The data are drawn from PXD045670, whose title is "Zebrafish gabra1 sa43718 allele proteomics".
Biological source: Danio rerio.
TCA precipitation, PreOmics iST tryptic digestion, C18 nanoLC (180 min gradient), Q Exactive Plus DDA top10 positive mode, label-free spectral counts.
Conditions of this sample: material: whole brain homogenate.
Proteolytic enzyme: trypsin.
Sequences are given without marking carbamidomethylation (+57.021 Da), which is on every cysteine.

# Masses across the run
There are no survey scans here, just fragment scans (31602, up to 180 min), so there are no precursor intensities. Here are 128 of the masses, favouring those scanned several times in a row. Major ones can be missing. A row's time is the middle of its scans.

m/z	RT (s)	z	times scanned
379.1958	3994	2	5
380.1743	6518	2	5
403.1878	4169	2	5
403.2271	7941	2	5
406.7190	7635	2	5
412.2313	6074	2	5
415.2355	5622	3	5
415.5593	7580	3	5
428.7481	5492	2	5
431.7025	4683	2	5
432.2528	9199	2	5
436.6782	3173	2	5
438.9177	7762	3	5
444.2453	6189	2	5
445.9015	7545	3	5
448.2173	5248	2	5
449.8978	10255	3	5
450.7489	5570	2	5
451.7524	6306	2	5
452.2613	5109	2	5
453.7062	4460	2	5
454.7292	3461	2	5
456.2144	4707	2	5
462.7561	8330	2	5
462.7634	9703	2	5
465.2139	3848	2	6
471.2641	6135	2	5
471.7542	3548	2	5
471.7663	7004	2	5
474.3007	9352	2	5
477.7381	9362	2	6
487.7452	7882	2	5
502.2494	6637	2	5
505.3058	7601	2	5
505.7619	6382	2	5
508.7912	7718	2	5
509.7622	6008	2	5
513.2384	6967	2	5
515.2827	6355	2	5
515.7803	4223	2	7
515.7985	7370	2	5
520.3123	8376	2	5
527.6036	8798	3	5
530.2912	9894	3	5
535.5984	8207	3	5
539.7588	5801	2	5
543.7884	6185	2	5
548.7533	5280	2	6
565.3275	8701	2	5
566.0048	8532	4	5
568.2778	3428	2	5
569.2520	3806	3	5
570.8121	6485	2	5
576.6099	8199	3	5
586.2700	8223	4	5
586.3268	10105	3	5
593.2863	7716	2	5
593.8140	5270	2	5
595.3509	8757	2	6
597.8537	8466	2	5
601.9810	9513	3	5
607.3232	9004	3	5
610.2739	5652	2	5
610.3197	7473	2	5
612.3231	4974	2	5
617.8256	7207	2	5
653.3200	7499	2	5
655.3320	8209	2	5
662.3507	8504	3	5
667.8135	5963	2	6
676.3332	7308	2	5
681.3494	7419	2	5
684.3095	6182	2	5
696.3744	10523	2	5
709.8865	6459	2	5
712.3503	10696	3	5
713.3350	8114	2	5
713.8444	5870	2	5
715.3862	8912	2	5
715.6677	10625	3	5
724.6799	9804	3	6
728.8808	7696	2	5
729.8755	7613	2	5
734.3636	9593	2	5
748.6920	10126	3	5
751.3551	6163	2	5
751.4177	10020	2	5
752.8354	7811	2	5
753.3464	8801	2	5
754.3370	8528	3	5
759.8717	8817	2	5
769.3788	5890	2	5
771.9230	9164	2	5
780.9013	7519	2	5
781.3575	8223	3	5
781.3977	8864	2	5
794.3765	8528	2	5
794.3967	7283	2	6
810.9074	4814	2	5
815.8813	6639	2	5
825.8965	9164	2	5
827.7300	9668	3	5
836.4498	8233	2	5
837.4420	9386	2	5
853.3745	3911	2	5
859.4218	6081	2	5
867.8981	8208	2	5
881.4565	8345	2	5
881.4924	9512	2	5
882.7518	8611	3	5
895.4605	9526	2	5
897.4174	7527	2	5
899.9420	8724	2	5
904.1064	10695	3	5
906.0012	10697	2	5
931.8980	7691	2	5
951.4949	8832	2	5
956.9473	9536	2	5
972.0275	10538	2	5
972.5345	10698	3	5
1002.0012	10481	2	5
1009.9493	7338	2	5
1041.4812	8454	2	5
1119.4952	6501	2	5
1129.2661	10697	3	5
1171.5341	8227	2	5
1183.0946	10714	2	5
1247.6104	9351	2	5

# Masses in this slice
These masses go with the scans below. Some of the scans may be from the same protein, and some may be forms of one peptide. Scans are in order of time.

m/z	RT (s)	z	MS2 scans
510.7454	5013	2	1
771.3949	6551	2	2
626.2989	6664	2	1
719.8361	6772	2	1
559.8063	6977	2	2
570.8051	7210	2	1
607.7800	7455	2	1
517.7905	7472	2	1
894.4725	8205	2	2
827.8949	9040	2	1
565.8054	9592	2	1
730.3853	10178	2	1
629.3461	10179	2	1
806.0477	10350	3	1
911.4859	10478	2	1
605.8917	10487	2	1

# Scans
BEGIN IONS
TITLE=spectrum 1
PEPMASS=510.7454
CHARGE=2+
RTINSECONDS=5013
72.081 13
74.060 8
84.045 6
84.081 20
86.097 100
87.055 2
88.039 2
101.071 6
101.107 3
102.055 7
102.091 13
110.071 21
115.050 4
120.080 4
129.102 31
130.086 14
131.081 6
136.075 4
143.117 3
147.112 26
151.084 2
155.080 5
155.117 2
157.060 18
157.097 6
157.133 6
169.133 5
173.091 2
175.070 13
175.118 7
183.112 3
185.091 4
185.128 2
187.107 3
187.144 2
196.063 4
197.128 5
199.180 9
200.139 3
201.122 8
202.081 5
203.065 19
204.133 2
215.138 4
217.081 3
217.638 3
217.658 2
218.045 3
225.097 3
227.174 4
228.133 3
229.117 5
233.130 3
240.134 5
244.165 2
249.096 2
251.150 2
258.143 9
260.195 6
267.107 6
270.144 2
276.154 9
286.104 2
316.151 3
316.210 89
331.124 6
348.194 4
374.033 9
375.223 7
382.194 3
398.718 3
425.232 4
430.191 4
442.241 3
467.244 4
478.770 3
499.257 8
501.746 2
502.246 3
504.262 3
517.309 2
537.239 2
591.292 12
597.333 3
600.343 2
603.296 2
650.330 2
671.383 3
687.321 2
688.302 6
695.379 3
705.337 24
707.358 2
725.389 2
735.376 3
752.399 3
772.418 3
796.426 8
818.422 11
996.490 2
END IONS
Labelled peaks:
y1 +K 147.112
y2 +E 276.154
y3 +V 375.223
y4 +E 504.262
y5 +S 591.292
y6 +N 705.337
y7 +I 818.422
b2 +SD 203.065
b3 +I 316.151
b4 +N 430.191
y1-18 129.102
y1-17 130.086
y2-18 258.143
y6-18 687.321
a2 175.070
int. NSE 331.124
imm V 72.081
imm E-18 84.045
imm K-17 84.081
imm L/I 86.097
imm N 87.055
imm D 88.039
imm K 101.107
imm E 102.055
Peptide matches:
1. SDINSEVEK	near certain, 99%
Source protein: Apolipoprotein B-100 (apoba, A0A8N7T7N7)

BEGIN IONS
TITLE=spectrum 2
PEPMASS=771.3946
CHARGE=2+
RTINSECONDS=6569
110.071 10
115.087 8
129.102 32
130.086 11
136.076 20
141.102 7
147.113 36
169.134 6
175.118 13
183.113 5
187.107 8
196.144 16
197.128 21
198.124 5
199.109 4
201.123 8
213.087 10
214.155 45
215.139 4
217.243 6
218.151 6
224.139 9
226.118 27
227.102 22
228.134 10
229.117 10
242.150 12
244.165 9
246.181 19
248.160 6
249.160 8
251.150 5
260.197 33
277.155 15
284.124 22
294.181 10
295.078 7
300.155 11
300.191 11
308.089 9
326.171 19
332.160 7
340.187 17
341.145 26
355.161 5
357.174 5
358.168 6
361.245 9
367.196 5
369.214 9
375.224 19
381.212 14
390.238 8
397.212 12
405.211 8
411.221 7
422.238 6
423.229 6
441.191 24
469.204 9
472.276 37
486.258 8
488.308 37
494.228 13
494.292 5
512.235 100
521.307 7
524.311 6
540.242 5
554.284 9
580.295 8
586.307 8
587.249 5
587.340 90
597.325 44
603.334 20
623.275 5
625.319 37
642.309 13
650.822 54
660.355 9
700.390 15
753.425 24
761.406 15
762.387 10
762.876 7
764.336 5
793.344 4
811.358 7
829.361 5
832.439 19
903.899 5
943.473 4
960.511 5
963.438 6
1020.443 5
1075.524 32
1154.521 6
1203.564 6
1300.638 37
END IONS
Labelled peaks:
y1 +K 147.113
y2 +V 246.181
y3 +E 375.224
y4 +P 472.276
y6 +ST 660.355
y7 +T 761.406
y8 +A 832.439
y10 +DQ 1075.524
y12 +PQ 1300.638
y12^2 650.822
b2 +QL 242.150
y1-18 129.102
y1-17 130.086
y9-17 943.473
y12-17^2 642.309
b2-18 224.139
a2 214.155
p-18^2 762.387
p-17^2 762.876
int. PEV 326.171
int. PQD 341.145
int. PQDQ 469.204
int. PQDQA 540.242
Peptide matches:
1. QLPQDQATSTPEVK	near certain, 99%
Source protein: Apolipoprotein B-100 (apoba, A0A8N7T7N7)

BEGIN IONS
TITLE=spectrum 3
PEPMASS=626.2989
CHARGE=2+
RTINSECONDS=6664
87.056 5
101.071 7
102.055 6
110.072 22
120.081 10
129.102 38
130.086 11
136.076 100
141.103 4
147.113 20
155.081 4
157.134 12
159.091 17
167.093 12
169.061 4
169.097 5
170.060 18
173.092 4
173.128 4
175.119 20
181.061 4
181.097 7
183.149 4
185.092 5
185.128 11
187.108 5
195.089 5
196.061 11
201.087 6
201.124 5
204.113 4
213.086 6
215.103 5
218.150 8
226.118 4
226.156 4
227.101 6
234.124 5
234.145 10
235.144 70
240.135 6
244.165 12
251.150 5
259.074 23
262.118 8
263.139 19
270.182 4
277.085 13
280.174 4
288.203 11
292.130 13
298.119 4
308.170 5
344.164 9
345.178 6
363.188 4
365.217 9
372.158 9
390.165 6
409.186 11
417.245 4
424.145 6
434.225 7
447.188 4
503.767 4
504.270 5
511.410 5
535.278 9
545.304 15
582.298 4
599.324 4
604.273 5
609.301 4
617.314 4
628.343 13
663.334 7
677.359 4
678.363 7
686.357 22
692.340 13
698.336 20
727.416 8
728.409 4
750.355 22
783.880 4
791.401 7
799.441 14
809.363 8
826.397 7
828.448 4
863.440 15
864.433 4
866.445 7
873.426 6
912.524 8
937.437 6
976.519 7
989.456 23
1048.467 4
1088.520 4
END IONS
Labelled peaks:
y1 +K 147.113
y2 +S 234.145
y3 +E 363.188
y4 +A 434.225
y5 +T 535.278
y6 +Y 698.336
y7 +Q 826.397
y8 +Y 989.456
y9 +V 1088.520
b2 +YV 263.139
y1-18 129.102
y1-17 130.086
y3-18 345.178
y7-17 809.363
a2 235.144
imm Q 101.071
imm E 102.055
imm Y 136.076
Peptide matches:
1. YVYQYTAESK	near certain, 99%
Source protein: Apolipoprotein B-100 (apoba, A0A8N7T7N7)

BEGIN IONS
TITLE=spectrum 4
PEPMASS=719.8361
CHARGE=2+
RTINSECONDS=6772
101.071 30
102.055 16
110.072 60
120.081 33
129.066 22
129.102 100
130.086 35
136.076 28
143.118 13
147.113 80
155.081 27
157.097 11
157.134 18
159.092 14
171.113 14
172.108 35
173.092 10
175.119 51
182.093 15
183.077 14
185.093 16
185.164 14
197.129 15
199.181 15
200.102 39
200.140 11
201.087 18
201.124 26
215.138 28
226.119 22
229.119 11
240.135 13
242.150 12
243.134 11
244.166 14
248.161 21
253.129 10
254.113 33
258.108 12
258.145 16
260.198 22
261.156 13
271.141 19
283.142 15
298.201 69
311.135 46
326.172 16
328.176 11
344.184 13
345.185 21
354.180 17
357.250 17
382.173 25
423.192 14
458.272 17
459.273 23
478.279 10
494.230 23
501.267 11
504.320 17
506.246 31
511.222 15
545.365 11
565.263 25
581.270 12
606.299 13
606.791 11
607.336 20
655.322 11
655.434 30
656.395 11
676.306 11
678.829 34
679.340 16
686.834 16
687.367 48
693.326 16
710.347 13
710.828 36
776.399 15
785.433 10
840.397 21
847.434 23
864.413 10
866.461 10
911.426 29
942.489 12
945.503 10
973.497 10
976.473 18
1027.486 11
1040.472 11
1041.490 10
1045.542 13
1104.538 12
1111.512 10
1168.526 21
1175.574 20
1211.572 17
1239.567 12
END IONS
Labelled peaks:
y1 +K 147.113
y3 +M(ox)E 423.192
y4 +A 494.230
y5 +A 565.263
y6 +Q 693.326
y7 +F 840.397
y8 +A 911.426
y9 +E 1040.472
y10 +A 1111.512
y11 +G 1168.526
y12 +A 1239.567
b2 +QA 200.102
b3 +A 271.141
y1-18 129.102
y1-17 130.086
y2-18 258.145
y5-64 501.267
y6-17 676.306
y7-64 776.399
y8-64 847.434
y9-64 976.473
y11-64 1104.538
y12-64 1175.574
b2-18 182.093
b2-17 183.077
b3-18 253.129
b3-17 254.113
b4-17 311.135
b5-17 382.173
b6-17 511.222
b7-18 581.270
a1 101.071
a2 172.108
p-18^2 710.828
int. GAE 258.108
imm E 102.055
imm F 120.081
Peptide matches:
1. QAAGAEAFQAAM(ox)EK	near certain, 99%
Source protein: Apolipoprotein B-100 (apoba, A0A8N7T7N7)

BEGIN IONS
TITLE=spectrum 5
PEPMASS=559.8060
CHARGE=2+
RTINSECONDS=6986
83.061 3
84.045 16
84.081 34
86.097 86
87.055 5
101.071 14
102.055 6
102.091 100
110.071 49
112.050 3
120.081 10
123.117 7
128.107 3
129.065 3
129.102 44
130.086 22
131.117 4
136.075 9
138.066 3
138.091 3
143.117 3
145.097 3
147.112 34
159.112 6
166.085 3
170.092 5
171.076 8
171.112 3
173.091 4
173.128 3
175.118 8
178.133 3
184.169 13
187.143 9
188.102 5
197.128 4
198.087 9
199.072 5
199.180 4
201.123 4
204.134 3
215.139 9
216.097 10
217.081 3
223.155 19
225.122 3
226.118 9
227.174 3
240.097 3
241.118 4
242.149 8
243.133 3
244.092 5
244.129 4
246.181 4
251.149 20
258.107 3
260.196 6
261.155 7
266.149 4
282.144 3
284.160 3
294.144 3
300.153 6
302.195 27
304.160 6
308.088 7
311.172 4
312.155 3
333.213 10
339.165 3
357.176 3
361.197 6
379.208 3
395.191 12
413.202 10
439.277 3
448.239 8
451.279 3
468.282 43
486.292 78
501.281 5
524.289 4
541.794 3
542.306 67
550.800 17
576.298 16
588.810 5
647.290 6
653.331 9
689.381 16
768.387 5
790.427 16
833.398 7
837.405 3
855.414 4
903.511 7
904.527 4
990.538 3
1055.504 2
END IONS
Labelled peaks:
y1 +K 147.112
y2 +V 246.181
y3 +S 333.213
y4 +D 448.239
y5 +Q 576.298
y6 +L 689.381
y7 +T 790.427
y8 +L 903.511
y9 +S 990.538
b2 +QS 216.097
y1-18 129.102
y1-17 130.086
b2-18 198.087
b2-17 199.072
b3-18 311.172
b3-17 312.155
b4-17 413.202
b7-18 768.387
b8-18 855.414
a1 101.071
a2 188.102
p-18^2 550.800
int. LQD 357.176
imm Q-17 84.045
imm K-17 84.081
imm L/I 86.097
Peptide matches:
1. QSLTLQDSVK	near certain, 99%
Source protein: Apolipoprotein B-100 (apoba, A0A8N7T7N7)

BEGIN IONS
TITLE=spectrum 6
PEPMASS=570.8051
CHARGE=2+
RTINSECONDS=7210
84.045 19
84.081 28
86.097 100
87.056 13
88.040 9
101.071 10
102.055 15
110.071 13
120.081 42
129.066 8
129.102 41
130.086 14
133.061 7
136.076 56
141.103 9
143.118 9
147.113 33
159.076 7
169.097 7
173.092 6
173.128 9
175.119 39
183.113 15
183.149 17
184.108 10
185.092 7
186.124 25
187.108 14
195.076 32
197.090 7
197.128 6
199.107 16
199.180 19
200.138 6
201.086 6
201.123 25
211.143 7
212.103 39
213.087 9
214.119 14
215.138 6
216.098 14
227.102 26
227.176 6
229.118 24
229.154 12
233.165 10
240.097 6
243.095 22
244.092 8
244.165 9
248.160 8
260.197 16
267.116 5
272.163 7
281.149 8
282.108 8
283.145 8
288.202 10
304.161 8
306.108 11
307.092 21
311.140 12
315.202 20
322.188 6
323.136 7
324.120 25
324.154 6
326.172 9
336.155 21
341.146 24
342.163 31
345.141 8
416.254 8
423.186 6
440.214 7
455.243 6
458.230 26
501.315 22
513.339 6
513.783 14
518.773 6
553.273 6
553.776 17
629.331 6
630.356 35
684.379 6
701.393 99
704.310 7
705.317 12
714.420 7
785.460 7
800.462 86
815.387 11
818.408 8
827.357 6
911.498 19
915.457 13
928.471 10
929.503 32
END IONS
Labelled peaks:
y1 +R 175.119
y2 +L 288.202
y4 +NV 501.315
y5 +E 630.356
y6 +A 701.393
y7 +V 800.462
y8 +E 929.503
y9^2 +P 513.783
b2 +NP 212.103
b3 +E 341.146
b4 +V 440.214
y8-18 911.498
b2-17 195.076
b3-18 323.136
b3-17 324.120
b4-17 423.186
a1 87.056
a2 184.108
int. PEV 326.172
imm E-18 84.045
imm L/I 86.097
imm E 102.055
Peptide matches:
1. NPEVAENVLR	near certain, 99%
Source protein: Apolipoprotein B-100 (apoba, A0A8N7T7N7)

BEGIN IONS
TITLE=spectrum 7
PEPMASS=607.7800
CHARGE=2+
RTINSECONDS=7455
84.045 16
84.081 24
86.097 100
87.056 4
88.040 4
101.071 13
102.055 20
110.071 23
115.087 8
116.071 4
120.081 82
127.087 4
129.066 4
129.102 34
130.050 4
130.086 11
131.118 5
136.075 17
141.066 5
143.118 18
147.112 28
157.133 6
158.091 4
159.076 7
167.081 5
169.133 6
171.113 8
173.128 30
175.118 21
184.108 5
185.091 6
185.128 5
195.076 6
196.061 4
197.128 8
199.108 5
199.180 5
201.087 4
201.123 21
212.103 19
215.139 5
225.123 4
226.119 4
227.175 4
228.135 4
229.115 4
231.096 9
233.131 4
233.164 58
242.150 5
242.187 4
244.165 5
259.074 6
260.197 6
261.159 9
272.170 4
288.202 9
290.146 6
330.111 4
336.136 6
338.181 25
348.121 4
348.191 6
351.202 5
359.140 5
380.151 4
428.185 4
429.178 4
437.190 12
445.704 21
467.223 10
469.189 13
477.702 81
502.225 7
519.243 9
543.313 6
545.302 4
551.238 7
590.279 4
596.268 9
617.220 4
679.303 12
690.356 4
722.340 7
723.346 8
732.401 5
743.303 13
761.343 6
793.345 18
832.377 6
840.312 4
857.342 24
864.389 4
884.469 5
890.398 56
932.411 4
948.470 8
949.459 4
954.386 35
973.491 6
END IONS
Labelled peaks:
y1 +R 175.118
y2 +Y 338.181
y3 +E 467.223
y4 +E 596.268
y5 +M(ox) 743.303
y6 +N 857.342
y6^2 429.178
y7 +P 954.386
y7^2 477.702
y8^2 +F 551.238
b2 +LF 261.159
y1-17 158.091
y5-64 679.303
y6-64 793.345
y6-17 840.312
y7-64 890.398
y7-64^2 445.704
y7-17^2 469.189
a2 233.164
int. PN-28 184.108
int. PN 212.103
int. PNM(ox) 359.140
int. PNM(ox)EE 617.220
imm E-18 84.045
imm L/I 86.097
imm N 87.056
imm E 102.055
imm F 120.081
imm Y 136.075
Peptide matches:
1. LFPNM(ox)EEYR	near certain, 99%
Source protein: Apolipoprotein B-100 (apoba, A0A8N7T7N7)

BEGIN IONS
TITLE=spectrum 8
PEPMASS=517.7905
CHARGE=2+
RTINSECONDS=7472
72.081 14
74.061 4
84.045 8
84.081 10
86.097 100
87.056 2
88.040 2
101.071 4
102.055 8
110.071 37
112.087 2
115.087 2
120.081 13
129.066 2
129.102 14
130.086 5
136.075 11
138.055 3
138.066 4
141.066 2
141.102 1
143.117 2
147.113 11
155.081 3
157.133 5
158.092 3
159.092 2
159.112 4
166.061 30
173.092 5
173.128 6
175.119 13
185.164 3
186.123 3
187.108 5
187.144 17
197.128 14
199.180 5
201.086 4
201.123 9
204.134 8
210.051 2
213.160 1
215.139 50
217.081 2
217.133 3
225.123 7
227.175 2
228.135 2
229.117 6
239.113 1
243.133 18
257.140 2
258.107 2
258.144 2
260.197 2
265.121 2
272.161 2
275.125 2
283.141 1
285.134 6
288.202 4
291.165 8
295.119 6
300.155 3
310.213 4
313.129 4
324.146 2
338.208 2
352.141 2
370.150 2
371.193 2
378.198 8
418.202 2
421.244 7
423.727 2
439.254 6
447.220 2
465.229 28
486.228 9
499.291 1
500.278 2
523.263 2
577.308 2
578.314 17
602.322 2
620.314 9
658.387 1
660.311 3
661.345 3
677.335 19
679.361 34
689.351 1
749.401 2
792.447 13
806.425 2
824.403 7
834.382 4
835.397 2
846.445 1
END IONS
Labelled peaks:
y1 +K 147.113
y2 +G 204.134
y3 +S 291.165
y4 +S 378.198
y5 +S 465.229
y6 +L 578.314
y7 +T 679.361
y8 +I 792.447
b2 +EL 243.133
y1-18 129.102
y1-17 130.086
y2-18 186.123
y2-17 187.108
y5-18 447.220
y7-18 661.345
b2-18 225.123
b3-18 338.208
b4-18 439.254
a1 102.055
a2 215.139
int. LS-28 173.128
int. LI-28 199.180
int. LS 201.123
int. LI 227.175
imm T 74.061
imm E-18 84.045
imm K-17 84.081
imm L/I 86.097
Peptide matches:
1. ELITLSSSGK	near certain, 99%
Source protein: Apolipoprotein B-100 (apoba, A0A8N7T7N7)

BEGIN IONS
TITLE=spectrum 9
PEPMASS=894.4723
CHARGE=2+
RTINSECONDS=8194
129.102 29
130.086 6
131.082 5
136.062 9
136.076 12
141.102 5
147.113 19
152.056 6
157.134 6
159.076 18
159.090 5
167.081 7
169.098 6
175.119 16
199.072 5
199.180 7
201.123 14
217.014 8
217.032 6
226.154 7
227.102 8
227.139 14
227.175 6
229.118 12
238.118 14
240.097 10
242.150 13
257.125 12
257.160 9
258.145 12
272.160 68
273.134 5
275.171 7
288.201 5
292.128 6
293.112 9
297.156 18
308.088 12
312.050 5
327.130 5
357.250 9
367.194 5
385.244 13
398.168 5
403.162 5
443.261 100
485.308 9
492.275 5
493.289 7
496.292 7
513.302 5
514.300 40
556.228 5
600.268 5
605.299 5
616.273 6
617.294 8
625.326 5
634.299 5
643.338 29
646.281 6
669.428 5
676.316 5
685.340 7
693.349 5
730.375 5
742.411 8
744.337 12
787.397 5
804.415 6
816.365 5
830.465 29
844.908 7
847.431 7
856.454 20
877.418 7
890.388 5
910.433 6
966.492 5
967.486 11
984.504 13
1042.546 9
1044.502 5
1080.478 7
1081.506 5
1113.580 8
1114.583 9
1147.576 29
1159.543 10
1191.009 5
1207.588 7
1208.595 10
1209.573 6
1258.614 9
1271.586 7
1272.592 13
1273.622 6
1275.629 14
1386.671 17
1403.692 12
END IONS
Labelled peaks:
y1 +K 147.113
y2 +Q 275.171
y4 +PA 443.261
y5 +A 514.300
y6 +E 643.338
y7 +V 742.411
y8 +N 856.454
y9 +Q 984.504
y10 +Y 1147.576
y11 +Q 1275.629
y12 +Q 1403.692
b2 +SA 159.076
b3 +L 272.160
b4 +I 385.244
b5 +Q 513.302
b7 +QY 804.415
y1-18 129.102
y1-17 130.086
y2-18 257.160
y2-17 258.145
y6-18 625.326
y9-18 966.492
y9-17 967.486
y11-17 1258.614
y12-17 1386.671
y12-18^2 693.349
b7-17 787.397
a2 131.082
a4 357.250
a5 485.308
int. AP-28 141.102
int. AP 169.098
int. LI-28 199.180
int. VE-28 201.123
int. LI 227.175
int. VE 229.118
int. IQ 242.150
int. QQ 257.125
int. QY 292.128
int. PAQ 297.156
imm Y 136.076
Peptide matches:
1. SALIQQYQNVEAPAQK	near certain, 99%
Source protein: Apolipoprotein B-100 (apoba, A0A8N7T7N7)

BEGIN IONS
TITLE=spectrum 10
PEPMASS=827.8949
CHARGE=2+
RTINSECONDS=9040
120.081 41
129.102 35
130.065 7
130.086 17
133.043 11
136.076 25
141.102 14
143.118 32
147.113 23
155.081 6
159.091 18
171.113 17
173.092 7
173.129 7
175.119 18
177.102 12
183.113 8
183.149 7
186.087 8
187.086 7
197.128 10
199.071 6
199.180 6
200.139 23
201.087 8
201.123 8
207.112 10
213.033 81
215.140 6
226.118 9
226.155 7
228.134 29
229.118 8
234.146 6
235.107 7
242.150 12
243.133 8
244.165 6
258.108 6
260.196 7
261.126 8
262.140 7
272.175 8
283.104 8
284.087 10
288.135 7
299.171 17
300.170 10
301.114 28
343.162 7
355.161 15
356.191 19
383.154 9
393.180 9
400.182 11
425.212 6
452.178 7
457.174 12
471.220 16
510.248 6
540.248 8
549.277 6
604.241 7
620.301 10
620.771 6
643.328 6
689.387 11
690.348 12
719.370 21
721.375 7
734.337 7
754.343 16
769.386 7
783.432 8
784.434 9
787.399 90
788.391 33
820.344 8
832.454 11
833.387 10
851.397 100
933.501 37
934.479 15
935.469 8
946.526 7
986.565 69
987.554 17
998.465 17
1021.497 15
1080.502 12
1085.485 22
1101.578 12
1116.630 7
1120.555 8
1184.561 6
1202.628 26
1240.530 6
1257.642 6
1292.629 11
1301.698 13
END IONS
Labelled peaks:
y1 +K 147.113
y6 754.343
y7 +P 851.397
y8 +F 998.465
y9 +S 1085.485
y10 +V 1184.561
b2 +AV 171.113
b3 +Q 299.171
b4 +G 356.191
b5 +D 471.220
y1-18 129.102
y1-17 130.086
y6-64 690.348
y7-64 787.399
y7-18 833.387
y9-64 1021.497
a2 143.118
int. QGD 301.114
int. VQGD 400.182
int. PPM(ox)D 457.174
int. PPM(ox)DF 604.241
imm F 120.081
Peptide matches:
1. AVQGDVSFPPM(ox)DFTK	near certain, 99%
Source protein: Apolipoprotein B-100 (apoba, A0A8N7T7N7)

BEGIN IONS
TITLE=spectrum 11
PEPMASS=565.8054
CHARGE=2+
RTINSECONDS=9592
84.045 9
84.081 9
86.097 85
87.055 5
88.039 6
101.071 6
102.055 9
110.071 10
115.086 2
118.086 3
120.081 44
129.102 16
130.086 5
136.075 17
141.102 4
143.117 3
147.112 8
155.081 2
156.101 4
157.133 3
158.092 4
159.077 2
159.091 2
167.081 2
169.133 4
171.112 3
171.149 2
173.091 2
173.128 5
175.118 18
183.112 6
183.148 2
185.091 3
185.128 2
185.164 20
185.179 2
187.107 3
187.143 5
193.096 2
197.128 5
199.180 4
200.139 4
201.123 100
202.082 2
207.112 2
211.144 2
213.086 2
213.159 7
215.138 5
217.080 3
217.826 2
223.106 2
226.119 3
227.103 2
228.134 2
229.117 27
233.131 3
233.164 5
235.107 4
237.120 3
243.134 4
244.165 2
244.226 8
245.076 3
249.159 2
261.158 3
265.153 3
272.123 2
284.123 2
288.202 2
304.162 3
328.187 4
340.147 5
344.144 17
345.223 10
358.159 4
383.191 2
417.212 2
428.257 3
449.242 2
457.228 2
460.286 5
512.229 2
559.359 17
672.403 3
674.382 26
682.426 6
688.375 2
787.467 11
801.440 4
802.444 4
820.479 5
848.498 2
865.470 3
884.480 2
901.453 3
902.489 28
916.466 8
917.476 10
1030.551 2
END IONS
Labelled peaks:
y1 +R 175.118
y4 +SVV 460.286
y5 +V 559.359
y6 +D 674.382
y7 +I 787.467
y8 +D 902.489
b2 +DI 229.117
b3 +D 344.144
b4 +I 457.228
y1-17 158.092
y8-18 884.480
a1 88.039
a2 201.123
int. VS 187.107
imm L/I 86.097
Peptide matches:
1. DIDIDVSVVR	near certain, 99%
Source protein: Apolipoprotein B-100 (apoba, A0A8N7T7N7)
Apparently also in the isolation window: VLDEIVDGLR, 2+, precursor 564.82. Ions: b2 213.159, y2 288.202, b3 328.187, y3 345.223, y6 672.403, y7 801.440, y8 916.466

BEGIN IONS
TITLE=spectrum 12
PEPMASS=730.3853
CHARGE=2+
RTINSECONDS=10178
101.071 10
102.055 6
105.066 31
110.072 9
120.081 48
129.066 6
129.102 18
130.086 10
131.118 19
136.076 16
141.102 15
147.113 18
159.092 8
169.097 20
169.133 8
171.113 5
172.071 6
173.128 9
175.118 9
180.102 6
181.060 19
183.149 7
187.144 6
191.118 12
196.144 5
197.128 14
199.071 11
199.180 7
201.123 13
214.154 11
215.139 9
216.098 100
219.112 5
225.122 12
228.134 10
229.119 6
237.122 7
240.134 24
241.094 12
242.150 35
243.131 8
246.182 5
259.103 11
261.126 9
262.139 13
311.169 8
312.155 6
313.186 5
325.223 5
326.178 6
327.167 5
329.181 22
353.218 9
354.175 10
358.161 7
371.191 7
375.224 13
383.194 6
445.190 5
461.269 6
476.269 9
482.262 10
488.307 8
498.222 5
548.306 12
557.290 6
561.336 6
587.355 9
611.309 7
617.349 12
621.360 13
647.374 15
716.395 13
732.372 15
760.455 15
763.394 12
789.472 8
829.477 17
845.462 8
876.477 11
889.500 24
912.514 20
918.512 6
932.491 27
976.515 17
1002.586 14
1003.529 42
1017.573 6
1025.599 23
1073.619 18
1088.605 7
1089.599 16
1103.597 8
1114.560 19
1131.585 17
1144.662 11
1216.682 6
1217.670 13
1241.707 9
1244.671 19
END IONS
Labelled peaks:
y1 +K 147.113
y2 +D 262.139
y3 +L 375.224
y4 +I 488.307
y5 +E 617.349
y6 +D 732.372
y7 +I 845.462
y8 +S 932.491
y9 +A 1003.529
y10 +Q 1131.585
y11 +L 1244.671
b2 +SQ 216.098
b3 +L 329.181
y1-18 129.102
y1-17 130.086
y10-17 1114.560
y10-18^2 557.290
b2-17 199.071
b3-18 311.169
b3-17 312.155
int. LQA 313.186
int. IDE 358.161
int. SIDE 445.190
imm Q 101.071
imm E 102.055
Peptide matches:
1. SQLQASIDEILDK	near certain, 99%
Source protein: Apolipoprotein B-100 (apoba, A0A8N7T7N7)

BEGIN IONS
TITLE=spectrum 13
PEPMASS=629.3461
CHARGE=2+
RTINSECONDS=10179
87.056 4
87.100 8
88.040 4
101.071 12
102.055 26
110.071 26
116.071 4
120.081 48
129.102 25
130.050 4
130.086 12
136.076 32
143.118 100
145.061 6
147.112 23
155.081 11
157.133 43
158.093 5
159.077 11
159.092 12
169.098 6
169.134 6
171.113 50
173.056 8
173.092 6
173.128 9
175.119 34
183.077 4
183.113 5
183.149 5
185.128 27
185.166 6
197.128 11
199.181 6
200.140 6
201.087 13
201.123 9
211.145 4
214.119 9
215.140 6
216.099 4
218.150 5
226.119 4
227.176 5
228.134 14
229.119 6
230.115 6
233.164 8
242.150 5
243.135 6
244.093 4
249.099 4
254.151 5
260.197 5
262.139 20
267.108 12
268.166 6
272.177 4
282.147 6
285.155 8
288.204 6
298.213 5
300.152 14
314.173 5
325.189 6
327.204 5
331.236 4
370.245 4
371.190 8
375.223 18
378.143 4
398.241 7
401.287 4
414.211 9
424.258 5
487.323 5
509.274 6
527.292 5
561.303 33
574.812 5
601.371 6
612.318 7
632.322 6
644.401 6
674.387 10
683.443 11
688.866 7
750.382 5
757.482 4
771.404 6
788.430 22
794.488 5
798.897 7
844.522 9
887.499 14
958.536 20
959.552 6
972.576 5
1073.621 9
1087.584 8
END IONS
Labelled peaks:
y1 +K 147.112
y2 +D 262.139
y3 +L 375.223
y4 +W 561.303
y5 +I 674.387
y6 +N 788.430
y7 +V 887.499
y8 +A 958.536
y9 +E 1087.584
b2 +GL 171.113
b3 +E 300.152
b4 +A 371.190
y1-18 129.102
y1-17 130.086
y6-17 771.404
b3-18 282.147
a2 143.118
int. AVN 285.155
int. LEA 314.173
int. VNI 327.204
int. AVNI 398.241
int. NIW 414.211
imm N 87.056
imm D 88.040
imm E 102.055
imm W 159.092
Peptide matches:
1. GLEAVNIWLDK	near certain, 99%
Source protein: Apolipoprotein B-100 (apoba, A0A8N7T7N7)
Apparently also in the isolation window: AITGASLAEILAK, 2+, precursor 629.38. Ions: b2 185.128, y2 218.150, y3 331.236, y6 644.401, y7 757.482, y10 972.576, y11 1073.621

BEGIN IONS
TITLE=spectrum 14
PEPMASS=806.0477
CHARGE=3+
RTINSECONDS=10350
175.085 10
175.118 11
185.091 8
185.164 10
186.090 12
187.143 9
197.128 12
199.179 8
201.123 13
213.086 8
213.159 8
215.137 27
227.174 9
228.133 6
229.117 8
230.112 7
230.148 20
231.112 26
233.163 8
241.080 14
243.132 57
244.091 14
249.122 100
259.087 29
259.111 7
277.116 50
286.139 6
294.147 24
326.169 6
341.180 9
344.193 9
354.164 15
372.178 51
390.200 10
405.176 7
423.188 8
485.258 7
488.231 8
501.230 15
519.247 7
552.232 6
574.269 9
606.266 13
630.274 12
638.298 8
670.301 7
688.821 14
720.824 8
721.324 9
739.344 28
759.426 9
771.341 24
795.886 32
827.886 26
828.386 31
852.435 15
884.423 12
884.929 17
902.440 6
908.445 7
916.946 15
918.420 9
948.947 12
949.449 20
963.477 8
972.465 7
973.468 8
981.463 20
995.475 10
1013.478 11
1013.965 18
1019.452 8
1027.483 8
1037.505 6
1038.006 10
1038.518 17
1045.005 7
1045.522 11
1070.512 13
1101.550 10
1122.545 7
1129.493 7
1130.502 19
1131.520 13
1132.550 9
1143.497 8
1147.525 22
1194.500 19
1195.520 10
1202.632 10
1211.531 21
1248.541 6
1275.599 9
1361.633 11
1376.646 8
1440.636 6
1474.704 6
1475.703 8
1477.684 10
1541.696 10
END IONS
Labelled peaks:
y1 +R 175.118
y4 +NTE 519.247
y6^2 +LF 390.200
y9 +QTN 1122.545
b2 +EN 244.091
y4-18 501.230
Peptide matches:
1. ENDM(ox)GVQFSGVLQTNLFNTER at M+1	long shot, 25%
2. EFLELM(ox)GRCNTIQAQYRDR	long shot, 5%
3. none of these	likely, 70%
Different peptides fit this precursor.
Source protein: Apolipoprotein B-100 (apoba, A0A8N7T7N7), if the peptide is right

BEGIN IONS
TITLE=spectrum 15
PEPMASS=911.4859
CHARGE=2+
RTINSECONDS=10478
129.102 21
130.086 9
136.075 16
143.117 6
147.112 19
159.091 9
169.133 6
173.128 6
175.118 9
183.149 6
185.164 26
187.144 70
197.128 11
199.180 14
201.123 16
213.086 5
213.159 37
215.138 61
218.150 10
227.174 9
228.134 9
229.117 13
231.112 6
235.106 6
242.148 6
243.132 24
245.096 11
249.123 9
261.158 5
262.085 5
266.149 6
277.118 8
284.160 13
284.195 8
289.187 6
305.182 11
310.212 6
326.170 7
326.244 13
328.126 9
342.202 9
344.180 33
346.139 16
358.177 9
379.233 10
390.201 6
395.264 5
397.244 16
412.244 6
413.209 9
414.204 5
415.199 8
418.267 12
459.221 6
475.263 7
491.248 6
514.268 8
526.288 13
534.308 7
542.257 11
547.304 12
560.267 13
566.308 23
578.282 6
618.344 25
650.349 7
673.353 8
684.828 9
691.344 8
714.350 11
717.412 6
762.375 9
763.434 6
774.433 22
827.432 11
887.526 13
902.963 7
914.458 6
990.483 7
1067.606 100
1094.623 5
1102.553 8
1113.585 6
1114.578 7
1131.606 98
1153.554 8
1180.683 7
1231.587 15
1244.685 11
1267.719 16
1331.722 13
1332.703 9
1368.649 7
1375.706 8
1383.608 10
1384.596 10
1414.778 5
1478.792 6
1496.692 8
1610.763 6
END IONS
Labelled peaks:
y1 +K 147.112
y2 +A 218.150
y3 +S 305.182
y4 +L 418.267
y5 +E 547.304
y6 +A 618.344
y7 +V 717.412
y8 +G 774.433
y9 +L 887.526
y11 +PM(ox) 1131.606
y11^2 566.308
y12 +L 1244.685
y13 +S 1331.722
y14 +F 1478.792
b2 +TL 215.138
b3 +E 344.180
b4 +F 491.248
b5 +S 578.282
y1-18 129.102
y1-17 130.086
y2-17 201.123
y11-64 1067.606
y11-18 1113.585
y11-17 1114.578
y11-64^2 534.308
y12-64 1180.683
y13-64 1267.719
b2-18 197.128
b3-18 326.170
b5-18 560.267
b6-18 673.353
a2 187.144
p-17^2 902.963
int. GVA 228.134
int. FS 235.106
int. LE 243.132
int. PM(ox) 245.096
int. EF-28 249.123
int. EF 277.118
int. LPM(ox) 358.177
int. LEF 390.201
int. PM(ox)LG 415.199
int. PM(ox)LGV 514.268
Peptide matches:
1. TLEFSLPM(ox)LGVAELSAK	near certain, 99%
Source protein: Apolipoprotein B-100 (apoba, A0A8N7T7N7)

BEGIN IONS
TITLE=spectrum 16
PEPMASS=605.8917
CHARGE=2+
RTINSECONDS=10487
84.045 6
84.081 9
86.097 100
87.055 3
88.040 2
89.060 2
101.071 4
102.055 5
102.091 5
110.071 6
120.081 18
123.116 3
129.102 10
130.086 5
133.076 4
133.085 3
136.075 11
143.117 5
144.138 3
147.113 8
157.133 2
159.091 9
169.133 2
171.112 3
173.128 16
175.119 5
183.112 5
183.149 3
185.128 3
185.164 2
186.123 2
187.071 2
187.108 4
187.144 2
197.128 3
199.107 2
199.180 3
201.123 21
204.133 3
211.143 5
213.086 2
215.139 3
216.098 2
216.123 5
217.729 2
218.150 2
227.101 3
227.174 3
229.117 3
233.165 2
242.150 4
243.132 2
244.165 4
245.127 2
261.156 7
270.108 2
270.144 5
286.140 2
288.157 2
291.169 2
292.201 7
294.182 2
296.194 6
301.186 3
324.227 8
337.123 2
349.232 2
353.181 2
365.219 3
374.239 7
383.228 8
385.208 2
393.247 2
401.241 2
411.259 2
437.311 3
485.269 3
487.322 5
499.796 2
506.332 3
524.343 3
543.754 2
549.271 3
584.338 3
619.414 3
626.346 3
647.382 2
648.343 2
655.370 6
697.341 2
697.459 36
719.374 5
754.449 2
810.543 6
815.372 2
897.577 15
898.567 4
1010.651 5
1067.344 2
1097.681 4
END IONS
Labelled peaks:
y1 +K 147.113
y2 +G 204.133
y3 +G 261.156
y4 +L 374.239
y5 +L 487.322
y7 +PL 697.459
y7^2 349.232
y8 +L 810.543
y9 +S 897.577
y10 +I 1010.651
y11 +S 1097.681
b2 +IS 201.123
b4 +IS 401.241
y1-18 129.102
y1-17 130.086
y2-18 186.123
y2-17 187.108
b2-18 183.112
b3-18 296.194
b4-18 383.228
a2 173.128
int. LG-28 143.117
int. LG 171.112
int. LP-28 183.149
int. LL-28 199.180
int. LP 211.143
int. LL 227.174
int. SIS-18 270.144
int. SIS 288.157
int. LPL 324.227
int. ISLP 411.259
int. LPLL 437.311
imm K-17 84.081
imm L/I 86.097
Peptide matches:
1. ISISLPLLLGGK	near certain, 99%
Source protein: Apolipoprotein B-100 (apoba, A0A8N7T7N7)

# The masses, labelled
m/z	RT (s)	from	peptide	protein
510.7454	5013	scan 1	SDINSEVEK	apoba
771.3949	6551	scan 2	QLPQDQATSTPEVK	apoba
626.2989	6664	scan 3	YVYQYTAESK	apoba
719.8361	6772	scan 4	QAAGAEAFQAAM(ox)EK	apoba
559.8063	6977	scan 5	QSLTLQDSVK	apoba
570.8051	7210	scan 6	NPEVAENVLR	apoba
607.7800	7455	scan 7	LFPNM(ox)EEYR	apoba
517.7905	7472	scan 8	ELITLSSSGK	apoba
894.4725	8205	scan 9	SALIQQYQNVEAPAQK	apoba
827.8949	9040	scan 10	AVQGDVSFPPM(ox)DFTK	apoba
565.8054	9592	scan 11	DIDIDVSVVR	apoba
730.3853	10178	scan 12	SQLQASIDEILDK	apoba
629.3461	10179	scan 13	GLEAVNIWLDK	apoba
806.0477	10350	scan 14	ENDM(ox)GVQFSGVLQTNLFNTER at M+1 (only a guess)	apoba, if the peptide is right
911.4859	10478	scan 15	TLEFSLPM(ox)LGVAELSAK	apoba
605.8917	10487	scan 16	ISISLPLLLGGK	apoba

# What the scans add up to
- Scans 1, 2, 3, 4, 5, 6, 7, 8, 9, 10, 11, 12, 13, 15 and 16: 15 peptides of Apolipoprotein B-100 (apoba, A0A8N7T7N7). These scans cover residues 43-52, 106-119, 186-195, 272-281, 320-329, 440-453, 529-544, 555-564, 603-617, 1159-1189, 1205-1215, 1261-1272 and 1312-1328 of its 4416 residues. Scan 14 may belong here too.